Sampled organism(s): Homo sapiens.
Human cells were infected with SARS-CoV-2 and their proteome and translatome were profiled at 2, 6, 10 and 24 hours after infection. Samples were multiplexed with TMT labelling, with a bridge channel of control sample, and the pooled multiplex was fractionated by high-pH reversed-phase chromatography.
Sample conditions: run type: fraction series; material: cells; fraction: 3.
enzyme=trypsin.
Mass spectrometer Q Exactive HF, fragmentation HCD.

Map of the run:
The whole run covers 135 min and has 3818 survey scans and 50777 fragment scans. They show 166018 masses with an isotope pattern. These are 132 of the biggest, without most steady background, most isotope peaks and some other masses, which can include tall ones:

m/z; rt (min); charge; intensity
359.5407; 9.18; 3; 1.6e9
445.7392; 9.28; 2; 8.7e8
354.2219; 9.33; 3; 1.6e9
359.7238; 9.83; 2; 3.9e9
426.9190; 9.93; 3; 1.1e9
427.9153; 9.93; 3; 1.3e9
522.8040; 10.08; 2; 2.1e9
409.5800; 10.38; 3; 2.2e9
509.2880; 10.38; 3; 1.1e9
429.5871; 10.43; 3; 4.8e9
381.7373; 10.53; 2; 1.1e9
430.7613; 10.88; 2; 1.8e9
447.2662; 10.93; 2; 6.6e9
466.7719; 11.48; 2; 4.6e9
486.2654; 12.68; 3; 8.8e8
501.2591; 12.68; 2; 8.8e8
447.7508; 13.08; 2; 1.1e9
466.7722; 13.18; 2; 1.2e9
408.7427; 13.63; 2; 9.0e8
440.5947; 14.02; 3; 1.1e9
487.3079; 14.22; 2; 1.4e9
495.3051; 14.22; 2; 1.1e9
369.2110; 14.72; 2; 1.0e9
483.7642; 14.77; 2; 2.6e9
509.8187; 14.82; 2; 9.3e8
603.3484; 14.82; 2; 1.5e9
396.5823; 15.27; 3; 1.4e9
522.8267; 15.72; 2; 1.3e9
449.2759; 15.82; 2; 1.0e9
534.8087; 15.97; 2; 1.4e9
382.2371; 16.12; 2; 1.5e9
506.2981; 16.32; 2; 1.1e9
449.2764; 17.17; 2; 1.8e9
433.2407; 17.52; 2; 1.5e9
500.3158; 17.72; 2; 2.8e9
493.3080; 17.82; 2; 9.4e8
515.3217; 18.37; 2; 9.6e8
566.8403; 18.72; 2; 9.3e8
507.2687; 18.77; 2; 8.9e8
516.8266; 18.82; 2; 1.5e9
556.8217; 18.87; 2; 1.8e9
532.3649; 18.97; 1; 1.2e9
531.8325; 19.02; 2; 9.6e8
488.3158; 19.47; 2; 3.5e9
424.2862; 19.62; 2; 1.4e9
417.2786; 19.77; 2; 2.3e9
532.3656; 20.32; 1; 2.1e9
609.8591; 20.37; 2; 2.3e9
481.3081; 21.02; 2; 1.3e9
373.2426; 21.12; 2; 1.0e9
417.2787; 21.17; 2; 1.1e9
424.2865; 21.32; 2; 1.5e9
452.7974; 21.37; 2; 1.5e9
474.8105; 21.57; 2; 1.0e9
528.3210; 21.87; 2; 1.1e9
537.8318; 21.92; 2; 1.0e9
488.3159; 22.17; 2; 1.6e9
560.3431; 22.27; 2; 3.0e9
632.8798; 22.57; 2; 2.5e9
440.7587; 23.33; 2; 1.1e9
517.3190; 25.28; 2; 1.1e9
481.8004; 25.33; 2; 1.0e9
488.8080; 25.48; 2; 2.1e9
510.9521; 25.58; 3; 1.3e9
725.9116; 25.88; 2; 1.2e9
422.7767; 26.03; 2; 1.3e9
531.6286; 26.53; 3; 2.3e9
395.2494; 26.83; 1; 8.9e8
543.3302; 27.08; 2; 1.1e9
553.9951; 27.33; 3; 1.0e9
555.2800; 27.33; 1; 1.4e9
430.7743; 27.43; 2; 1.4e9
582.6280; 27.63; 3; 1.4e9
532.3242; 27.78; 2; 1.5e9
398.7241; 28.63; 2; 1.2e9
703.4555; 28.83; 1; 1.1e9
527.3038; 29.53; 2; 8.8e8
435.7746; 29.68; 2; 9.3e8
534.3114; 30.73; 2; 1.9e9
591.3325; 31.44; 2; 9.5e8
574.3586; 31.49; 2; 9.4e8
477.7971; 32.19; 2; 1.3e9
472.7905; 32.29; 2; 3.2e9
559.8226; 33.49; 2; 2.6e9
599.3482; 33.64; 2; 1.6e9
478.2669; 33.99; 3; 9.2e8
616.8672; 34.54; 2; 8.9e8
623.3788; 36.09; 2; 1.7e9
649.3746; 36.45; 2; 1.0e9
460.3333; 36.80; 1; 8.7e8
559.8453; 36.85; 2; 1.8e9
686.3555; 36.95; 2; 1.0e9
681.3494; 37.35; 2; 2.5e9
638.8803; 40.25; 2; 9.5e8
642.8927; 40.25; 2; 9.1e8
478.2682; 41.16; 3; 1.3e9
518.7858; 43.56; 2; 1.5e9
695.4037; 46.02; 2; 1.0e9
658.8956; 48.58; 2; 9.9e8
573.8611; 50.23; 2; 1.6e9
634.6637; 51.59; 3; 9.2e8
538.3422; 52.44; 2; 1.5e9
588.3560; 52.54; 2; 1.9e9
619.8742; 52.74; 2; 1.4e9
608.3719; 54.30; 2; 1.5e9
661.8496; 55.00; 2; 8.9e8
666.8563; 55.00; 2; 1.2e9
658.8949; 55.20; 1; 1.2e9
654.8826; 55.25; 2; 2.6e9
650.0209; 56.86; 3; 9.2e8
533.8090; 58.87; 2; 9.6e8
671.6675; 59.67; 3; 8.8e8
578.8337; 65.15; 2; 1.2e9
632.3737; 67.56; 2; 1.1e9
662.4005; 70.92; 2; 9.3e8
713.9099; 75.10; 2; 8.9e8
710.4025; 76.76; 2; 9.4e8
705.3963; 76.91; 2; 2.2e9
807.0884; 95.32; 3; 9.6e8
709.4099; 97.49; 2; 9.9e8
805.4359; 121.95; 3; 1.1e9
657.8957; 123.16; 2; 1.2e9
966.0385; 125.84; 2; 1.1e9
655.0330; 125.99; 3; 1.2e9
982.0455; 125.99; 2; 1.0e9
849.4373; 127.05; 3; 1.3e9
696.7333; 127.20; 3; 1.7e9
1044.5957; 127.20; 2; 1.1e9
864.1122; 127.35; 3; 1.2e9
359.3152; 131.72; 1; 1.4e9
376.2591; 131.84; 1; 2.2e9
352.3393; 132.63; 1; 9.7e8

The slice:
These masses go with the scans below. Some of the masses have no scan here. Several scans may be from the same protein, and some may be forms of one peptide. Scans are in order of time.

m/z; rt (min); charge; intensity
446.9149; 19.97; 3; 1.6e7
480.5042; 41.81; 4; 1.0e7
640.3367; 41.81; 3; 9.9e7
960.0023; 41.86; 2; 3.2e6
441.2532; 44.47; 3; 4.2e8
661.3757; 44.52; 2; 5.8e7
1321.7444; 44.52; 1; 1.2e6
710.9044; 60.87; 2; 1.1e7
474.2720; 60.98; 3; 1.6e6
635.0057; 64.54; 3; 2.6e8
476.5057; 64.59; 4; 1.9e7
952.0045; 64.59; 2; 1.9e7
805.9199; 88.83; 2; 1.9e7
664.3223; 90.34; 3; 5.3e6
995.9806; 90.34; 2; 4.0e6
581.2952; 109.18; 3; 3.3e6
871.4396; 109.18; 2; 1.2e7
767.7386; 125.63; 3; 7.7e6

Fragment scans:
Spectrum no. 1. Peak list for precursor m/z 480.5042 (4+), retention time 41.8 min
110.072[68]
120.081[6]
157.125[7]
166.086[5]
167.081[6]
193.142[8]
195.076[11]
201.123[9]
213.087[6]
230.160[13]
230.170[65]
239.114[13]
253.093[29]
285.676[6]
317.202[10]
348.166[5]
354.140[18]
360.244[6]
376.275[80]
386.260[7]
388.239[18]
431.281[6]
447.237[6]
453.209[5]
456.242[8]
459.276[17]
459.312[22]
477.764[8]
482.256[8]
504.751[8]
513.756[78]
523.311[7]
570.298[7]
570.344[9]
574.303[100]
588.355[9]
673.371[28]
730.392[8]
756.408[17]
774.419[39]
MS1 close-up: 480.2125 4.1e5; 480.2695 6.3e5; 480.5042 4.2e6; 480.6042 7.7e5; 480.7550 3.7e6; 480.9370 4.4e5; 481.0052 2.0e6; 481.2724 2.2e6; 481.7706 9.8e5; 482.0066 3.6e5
Peaks accounted for:
574.303  b4+
376.275  y1+
513.756  b8++
110.072  immonium H
230.170  tag ion
774.419  b6+
253.093  HD internal
673.371  b5+
459.312  y2-CH4SO+
354.140  THD internal
388.239  b2+
459.276  b3+
756.408  b6-H2O+
239.114  TH internal
201.123  VT internal
588.355  y3-CH4SO+
504.751  b8-H2O++
456.242  b7++
523.311  y2+
570.298  b9++
431.281  a3+
447.237  b7-H2O++
360.244  a2+
453.209  DVTH internal
Sequence: (tmt)-GTADVTHDLQEM(ox)K(tmt) (almost certain)
From: Solute carrier family 2, facilitated glucose transporter member 1 (SLC2A1, P11166)

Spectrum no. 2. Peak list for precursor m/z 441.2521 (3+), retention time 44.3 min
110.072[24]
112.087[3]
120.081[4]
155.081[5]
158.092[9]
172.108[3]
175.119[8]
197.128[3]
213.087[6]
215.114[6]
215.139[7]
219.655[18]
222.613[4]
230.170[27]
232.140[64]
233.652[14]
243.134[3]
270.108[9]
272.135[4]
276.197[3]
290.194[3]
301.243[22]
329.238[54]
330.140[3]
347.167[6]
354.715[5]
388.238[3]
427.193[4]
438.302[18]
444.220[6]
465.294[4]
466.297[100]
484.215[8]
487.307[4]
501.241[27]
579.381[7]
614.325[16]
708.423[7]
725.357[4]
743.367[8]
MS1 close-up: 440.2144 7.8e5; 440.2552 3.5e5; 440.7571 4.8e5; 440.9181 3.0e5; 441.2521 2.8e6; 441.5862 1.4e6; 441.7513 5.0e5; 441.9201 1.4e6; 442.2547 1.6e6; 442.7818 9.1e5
Peaks accounted for:
466.297  b2+
232.140  y2+
329.238  b1+
230.170  tag ion
501.241  y5+
110.072  immonium H
301.243  a1+
438.302  a2+
614.325  y6+
233.652  b2++
270.108  GPD internal
158.092  y1-NH3+
175.119  y1+
743.367  y7+
484.215  y5-NH3+
708.423  b4+
579.381  b3+
215.139  IE-CO internal
215.114  y2-NH3+
347.167  y3+
213.087  PD internal
444.220  y4+
354.715  b4++
155.081  GP internal
725.357  y7-H2O+
427.193  y4-NH3+
222.613  y4++
243.134  IE internal
112.087  immonium R-NH3
330.140  y3-NH3+
290.194  b3++
Sequence: (tmt)-VHIEIGPDGR (almost certain)
From: Heterogeneous nuclear ribonucleoprotein H (HNRNPH1, P31943) (or a close relative)

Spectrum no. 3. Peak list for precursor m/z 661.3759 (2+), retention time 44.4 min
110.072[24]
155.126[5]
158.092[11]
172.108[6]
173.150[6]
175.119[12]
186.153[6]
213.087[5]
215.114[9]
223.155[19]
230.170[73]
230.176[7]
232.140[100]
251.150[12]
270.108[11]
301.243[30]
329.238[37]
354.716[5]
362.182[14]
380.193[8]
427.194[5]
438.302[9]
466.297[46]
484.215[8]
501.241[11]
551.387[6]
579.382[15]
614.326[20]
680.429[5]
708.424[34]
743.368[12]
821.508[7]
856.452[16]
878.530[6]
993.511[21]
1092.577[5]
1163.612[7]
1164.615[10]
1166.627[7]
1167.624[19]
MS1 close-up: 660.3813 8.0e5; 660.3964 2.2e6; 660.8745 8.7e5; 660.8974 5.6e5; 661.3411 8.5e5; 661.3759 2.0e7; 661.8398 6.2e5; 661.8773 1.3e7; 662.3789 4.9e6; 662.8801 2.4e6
Same neutral mass as scan 2, at another charge and at about the same time. Shared peaks include scan 2's b2+, b3+, b4+, y1+, y2+, y5+, y6+ and y7+.
Peaks accounted for:
232.140  y2+
230.170  tag ion
466.297  b2+
329.238  b1+
708.424  b4+
301.243  a1+
110.072  immonium H
993.511  y9+
614.326  y6+
223.155  HI-CO internal
856.452  y8+
579.382  b3+
362.182  HIE-H2O internal
743.368  y7+
251.150  HI internal
175.119  y1+
158.092  y1-NH3+
270.108  GPD internal
501.241  y5+
438.302  a2+
215.114  y2-NH3+
380.193  HIE internal
484.215  y5-NH3+
821.508  b5+
551.387  a3+
878.530  b6+
680.429  a4+
213.087  PD internal
427.194  y4-NH3+
Sequence: (tmt)-VHIEIGPDGR (almost certain)
From: Heterogeneous nuclear ribonucleoprotein H (HNRNPH1, P31943) (or a close relative)

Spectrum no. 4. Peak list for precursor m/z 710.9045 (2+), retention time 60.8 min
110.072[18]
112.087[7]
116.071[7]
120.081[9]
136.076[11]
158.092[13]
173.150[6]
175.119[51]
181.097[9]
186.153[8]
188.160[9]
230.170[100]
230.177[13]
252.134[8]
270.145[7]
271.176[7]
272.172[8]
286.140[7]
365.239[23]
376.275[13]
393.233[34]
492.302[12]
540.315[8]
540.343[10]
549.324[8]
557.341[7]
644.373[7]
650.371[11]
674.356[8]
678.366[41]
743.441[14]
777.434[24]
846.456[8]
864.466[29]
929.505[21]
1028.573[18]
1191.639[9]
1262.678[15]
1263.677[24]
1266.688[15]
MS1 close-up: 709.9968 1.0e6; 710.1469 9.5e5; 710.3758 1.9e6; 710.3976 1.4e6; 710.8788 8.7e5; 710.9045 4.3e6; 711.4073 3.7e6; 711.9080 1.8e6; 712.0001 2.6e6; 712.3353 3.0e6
Peaks accounted for:
230.170  tag ion
175.119  y1+
678.366  b4+
393.233  b1+
864.466  b6+
777.434  b5+
365.239  a1+
929.505  y9+
1028.573  y10+
743.441  y7+
158.092  y1-NH3+
492.302  b2+
136.076  immonium Y
650.371  a4+
549.324  b3+
252.134  PTA-H2O internal
846.456  b6-H2O+
540.315  y5-NH3+
557.341  y5+
270.145  PTA internal
644.373  y6+
271.176  y2-NH3+
286.140  VGE internal
112.087  immonium R-NH3
Sequence: (tmt)-YVGEVSPTALR (almost certain)
From: Solute carrier family 2, facilitated glucose transporter member 1 (SLC2A1, P11166)

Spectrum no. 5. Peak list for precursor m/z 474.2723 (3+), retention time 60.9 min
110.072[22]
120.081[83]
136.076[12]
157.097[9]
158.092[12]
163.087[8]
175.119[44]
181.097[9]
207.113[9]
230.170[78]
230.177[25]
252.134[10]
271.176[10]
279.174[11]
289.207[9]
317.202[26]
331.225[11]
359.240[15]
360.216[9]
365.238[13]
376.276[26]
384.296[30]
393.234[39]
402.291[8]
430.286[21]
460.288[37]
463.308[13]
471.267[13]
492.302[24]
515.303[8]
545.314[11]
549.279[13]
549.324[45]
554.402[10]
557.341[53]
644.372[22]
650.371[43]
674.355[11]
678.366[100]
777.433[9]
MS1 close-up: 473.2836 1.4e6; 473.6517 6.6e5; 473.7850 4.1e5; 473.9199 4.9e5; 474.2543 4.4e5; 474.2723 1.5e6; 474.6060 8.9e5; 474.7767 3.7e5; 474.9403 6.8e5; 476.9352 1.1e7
The same neutral mass as scan 4, at another charge and at about the same time. Shared peaks include scan 4's b1+, b2+, b3+, b4+, b5+, y1+, y5+ and y6+.
Peaks accounted for:
678.366  b4+
230.170  tag ion
557.341  y5+
549.324  b3+
175.119  y1+
650.371  a4+
393.234  b1+
460.288  y4+
492.302  b2+
644.372  y6+
359.240  y3+
365.238  a1+
158.092  y1-NH3+
136.076  immonium Y
279.174  y5++
271.176  y2-NH3+
777.433  b5+
157.097  VG internal
Sequence: (tmt)-YVGEVSPTALR (almost certain)
From: Solute carrier family 2, facilitated glucose transporter member 1 (SLC2A1, P11166)

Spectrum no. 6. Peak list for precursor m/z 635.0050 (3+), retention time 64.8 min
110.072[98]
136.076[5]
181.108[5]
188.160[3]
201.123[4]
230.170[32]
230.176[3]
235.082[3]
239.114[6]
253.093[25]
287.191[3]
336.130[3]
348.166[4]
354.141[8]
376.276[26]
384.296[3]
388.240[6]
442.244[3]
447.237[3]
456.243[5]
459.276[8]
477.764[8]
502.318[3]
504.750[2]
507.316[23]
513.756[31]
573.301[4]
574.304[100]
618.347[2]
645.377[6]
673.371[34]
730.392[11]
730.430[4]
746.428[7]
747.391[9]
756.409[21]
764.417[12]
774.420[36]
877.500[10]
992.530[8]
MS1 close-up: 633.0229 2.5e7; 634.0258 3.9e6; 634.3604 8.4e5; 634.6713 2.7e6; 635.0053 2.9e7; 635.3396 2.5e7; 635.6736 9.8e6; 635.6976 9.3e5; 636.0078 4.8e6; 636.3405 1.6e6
Relative to scan 1, this peptide measures about 15.99 Da lighter. Shared peaks include that scan's b2+, b3+, b4+, b5+, b6+, b7++, b8++ and y1+. Moved by the same mass: scan 1's y2+ to 507.316.
Peaks accounted for:
574.304  b4+
110.072  immonium H
774.420  b6+
673.371  b5+
230.170  tag ion
513.756  b8++
376.276  y1+
253.093  HD internal
507.316  y2+
756.409  b6-H2O+
764.417  y4+
877.500  y5+
747.391  y4-NH3+
354.141  THD internal
992.530  y6+
459.276  b3+
746.428  a6+
239.114  TH internal
388.240  b2+
645.377  a5+
456.243  b7++
201.123  VT internal
336.130  THD-H2O internal
287.191  b1+
447.237  b7-H2O++
618.347  y3-H2O+
504.750  b8-H2O++
Sequence: (tmt)-GTADVTHDLQEMK(tmt) (almost certain)
From: Solute carrier family 2, facilitated glucose transporter member 1 (SLC2A1, P11166)

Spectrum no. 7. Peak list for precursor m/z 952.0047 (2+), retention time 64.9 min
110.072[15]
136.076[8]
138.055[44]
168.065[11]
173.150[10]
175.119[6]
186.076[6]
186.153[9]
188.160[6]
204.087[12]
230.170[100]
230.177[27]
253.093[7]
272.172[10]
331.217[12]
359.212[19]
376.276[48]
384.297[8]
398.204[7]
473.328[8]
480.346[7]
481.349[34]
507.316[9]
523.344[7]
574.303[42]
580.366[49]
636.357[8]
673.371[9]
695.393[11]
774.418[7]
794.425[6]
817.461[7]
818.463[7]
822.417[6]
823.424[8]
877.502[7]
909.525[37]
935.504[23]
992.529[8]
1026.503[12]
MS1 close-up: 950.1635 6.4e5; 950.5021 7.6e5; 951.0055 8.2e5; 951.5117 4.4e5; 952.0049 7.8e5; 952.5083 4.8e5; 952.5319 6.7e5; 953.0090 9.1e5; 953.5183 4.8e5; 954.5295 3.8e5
Same neutral mass as scan 6, in a different charge state and at about the same time. Recurring here: that scan's b4+, b5+, b6+, y1+, y2+, y5+ and y6+.
Peaks accounted for:
230.170  tag ion
376.276  y1+
574.303  b4+
110.072  immonium H
1026.503  b8+
507.316  y2+
673.371  b5+
636.357  y3+
992.529  y6+
774.418  b6+
877.502  y5+
Sequence: (tmt)-GTADVTHDLQEMK(tmt) (almost certain)
From: Solute carrier family 2, facilitated glucose transporter member 1 (SLC2A1, P11166)

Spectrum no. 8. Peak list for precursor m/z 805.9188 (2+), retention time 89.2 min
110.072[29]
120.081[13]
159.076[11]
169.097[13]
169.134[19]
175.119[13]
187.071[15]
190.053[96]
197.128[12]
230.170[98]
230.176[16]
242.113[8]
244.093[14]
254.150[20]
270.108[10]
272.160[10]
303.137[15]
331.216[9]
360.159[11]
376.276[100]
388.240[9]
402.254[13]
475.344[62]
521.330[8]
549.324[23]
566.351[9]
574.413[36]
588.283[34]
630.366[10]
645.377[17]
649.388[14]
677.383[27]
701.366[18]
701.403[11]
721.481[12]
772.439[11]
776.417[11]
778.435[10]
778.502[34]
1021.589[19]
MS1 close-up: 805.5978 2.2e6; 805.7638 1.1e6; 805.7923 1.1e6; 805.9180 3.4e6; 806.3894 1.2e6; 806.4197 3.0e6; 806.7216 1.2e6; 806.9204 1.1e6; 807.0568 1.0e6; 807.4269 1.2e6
Peaks accounted for:
376.276  y1+
230.170  tag ion
190.053  b1+
475.344  y2+
574.413  y3+
778.502  y5+
254.150  LGT-H2O internal
1021.589  y8+
303.137  b2+
187.071  EG internal
244.093  EGG internal
120.081  immonium F
721.481  y4+
360.159  b3+
159.076  GT internal
272.160  LGT internal
Sequence: (ac)-M(ox)LGTEGGEGFVVK(tmt) (almost certain)
From: Heterogeneous nuclear ribonucleoprotein H (HNRNPH1, P31943)

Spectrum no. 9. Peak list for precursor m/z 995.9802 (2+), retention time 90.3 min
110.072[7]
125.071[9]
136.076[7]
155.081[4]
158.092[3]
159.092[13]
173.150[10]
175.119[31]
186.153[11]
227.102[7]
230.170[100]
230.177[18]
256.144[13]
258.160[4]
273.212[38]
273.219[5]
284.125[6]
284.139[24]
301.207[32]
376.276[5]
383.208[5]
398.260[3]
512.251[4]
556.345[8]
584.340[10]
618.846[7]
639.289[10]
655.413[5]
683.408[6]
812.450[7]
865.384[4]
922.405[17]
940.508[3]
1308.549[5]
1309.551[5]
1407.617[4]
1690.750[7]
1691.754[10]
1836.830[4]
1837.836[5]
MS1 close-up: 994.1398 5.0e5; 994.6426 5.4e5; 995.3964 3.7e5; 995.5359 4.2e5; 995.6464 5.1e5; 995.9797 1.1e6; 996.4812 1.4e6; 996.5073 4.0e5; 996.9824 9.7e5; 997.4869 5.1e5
Peaks accounted for:
230.170  tag ion
273.212  a1+
301.207  b1+
175.119  y1+
284.139  PW internal
922.405  y7+
256.144  PW-CO internal
159.092  immonium W
639.289  y4+
1691.754  y13+ 13C
584.340  b3+
556.345  a3+
227.102  PE internal
136.076  immonium Y
812.450  b5+
1690.750  y13+
683.408  b4+
284.125  EGP internal
1309.551  y10+ 13C
383.208  PWV internal
1308.549  y10+
655.413  a4+
1407.617  y11+
155.081  GP internal
865.384  y6+
512.251  PWVE internal
940.508  b6+
398.260  b2+
158.092  y1-NH3+
Sequence: (tmt)-APWVEQEGPEYWDR (almost certain)
From: HLA class I histocompatibility antigen, C alpha chain (HLA-C, P10321)

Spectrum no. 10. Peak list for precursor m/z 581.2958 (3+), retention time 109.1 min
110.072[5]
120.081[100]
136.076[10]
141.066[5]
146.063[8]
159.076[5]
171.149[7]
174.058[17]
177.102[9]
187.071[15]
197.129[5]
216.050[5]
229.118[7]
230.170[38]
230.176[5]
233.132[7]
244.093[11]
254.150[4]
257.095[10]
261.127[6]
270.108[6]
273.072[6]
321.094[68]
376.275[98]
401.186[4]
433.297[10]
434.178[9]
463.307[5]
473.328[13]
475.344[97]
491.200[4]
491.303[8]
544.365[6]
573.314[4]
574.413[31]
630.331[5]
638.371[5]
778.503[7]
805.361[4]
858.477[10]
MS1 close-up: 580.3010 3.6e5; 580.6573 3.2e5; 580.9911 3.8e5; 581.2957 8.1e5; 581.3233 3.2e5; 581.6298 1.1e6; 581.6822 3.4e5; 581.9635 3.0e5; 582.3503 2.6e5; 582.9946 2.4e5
Against scan 8, this peptide measures about 131.04 Da heavier. Recurring here: that scan's y1+, y2+, y3+ and y5+. Moved by the same mass: scan 8's b1+ to 321.094 (b2+ here), b2+ to 434.178 (b3+ here), b3+ to 491.200 (b4+ here).
Peaks accounted for:
120.081  immonium F
376.275  y1+
475.344  y2+
321.094  b2+
230.170  tag ion
574.413  y3+
174.058  b1+
187.071  EG internal
244.093  EGG internal
257.095  b2-CH4SO+
434.178  b3+
146.063  a1+
778.503  y5+
233.132  M(ox)L-CO internal
261.127  M(ox)L internal
141.066  GT-H2O internal
159.076  GT internal
491.200  b4+
Sequence: (ac)-MM(ox)LGTEGGEGFVVK(tmt) (highly likely)
From: Heterogeneous nuclear ribonucleoprotein H (HNRNPH1, P31943)

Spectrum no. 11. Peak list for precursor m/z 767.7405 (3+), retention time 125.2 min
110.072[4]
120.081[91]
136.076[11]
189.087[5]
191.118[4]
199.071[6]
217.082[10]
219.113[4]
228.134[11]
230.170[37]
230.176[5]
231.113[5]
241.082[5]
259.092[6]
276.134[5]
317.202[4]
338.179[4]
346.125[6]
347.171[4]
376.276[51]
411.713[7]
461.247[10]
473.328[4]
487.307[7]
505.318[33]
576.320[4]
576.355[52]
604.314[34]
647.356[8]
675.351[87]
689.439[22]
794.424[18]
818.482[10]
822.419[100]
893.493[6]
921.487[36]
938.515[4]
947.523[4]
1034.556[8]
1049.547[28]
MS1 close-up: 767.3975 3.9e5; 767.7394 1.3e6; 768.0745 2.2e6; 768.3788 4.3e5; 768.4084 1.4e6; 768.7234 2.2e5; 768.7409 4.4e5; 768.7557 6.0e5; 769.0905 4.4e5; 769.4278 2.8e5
Peaks accounted for:
822.419  b6+
120.081  immonium F
675.351  b5+
576.355  y3+
376.276  y1+
230.170  tag ion
921.487  b7+
604.314  b4+
505.318  y2+
1049.547  b8+
689.439  y4+
794.424  a6+
228.134  VQ internal
217.082  SQ(deam) internal
818.482  y5+
1034.556  y7+
647.356  a5+
487.307  y2-H2O+
346.125  SQ(deam)E internal
259.092  Q(deam)E internal
199.071  SQ(deam)-H2O internal
893.493  a7+
241.082  Q(deam)E-H2O internal
189.087  SQ(deam)-CO internal
276.134  QF internal
347.171  QFA internal
191.118  AF-CO internal
317.202  b1+
219.113  AF internal
576.320  a4+
947.523  y6+
Sequence: (tmt)-STGEAFVQFASQ(deam)EIAEK(tmt) (almost certain)
From: Heterogeneous nuclear ribonucleoprotein H (HNRNPH1, P31943) (or a close relative)

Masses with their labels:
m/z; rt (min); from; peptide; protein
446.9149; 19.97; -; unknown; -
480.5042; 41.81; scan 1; (tmt)-GTADVTHDLQEM(ox)K(tmt); SLC2A1
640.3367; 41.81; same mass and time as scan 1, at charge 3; (tmt)-GTADVTHDLQEM(ox)K(tmt); SLC2A1
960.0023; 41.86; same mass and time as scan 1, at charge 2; (tmt)-GTADVTHDLQEM(ox)K(tmt); SLC2A1
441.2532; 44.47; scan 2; (tmt)-VHIEIGPDGR; HNRNPH1 (or a close relative)
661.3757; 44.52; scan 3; (tmt)-VHIEIGPDGR; HNRNPH1 (or a close relative)
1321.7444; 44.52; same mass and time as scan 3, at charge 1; (tmt)-VHIEIGPDGR; HNRNPH1 (or a close relative)
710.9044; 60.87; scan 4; (tmt)-YVGEVSPTALR; SLC2A1
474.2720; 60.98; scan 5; (tmt)-YVGEVSPTALR; SLC2A1
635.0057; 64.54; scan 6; (tmt)-GTADVTHDLQEMK(tmt); SLC2A1
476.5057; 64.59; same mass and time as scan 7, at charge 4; (tmt)-GTADVTHDLQEMK(tmt); SLC2A1
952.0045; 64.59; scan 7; (tmt)-GTADVTHDLQEMK(tmt); SLC2A1
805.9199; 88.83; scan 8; (ac)-M(ox)LGTEGGEGFVVK(tmt); HNRNPH1
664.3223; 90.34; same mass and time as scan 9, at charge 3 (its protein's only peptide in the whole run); (tmt)-APWVEQEGPEYWDR; HLA-C (rests on one peptide)
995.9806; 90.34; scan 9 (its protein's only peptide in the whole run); (tmt)-APWVEQEGPEYWDR; HLA-C (rests on one peptide)
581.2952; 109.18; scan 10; (ac)-MM(ox)LGTEGGEGFVVK(tmt); HNRNPH1
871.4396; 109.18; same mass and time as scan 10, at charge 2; (ac)-MM(ox)LGTEGGEGFVVK(tmt); HNRNPH1
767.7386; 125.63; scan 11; (tmt)-STGEAFVQFASQ(deam)EIAEK(tmt); HNRNPH1 (or a close relative)

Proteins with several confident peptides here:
- Scans 1, 4, 5, 6 and 7: 2 peptides of Solute carrier family 2, facilitated glucose transporter member 1 (SLC2A1, P11166). These scans cover residues 143-153 and 233-245 of its 492 residues.
- Scans 2, 3, 8, 10 and 11: 4 peptides of Heterogeneous nuclear ribonucleoprotein H (HNRNPH1, P31943). These scans cover residues 1-14, 151-167 and 317-326 of its 449 residues. 2 of the peptides could also come from a close relative.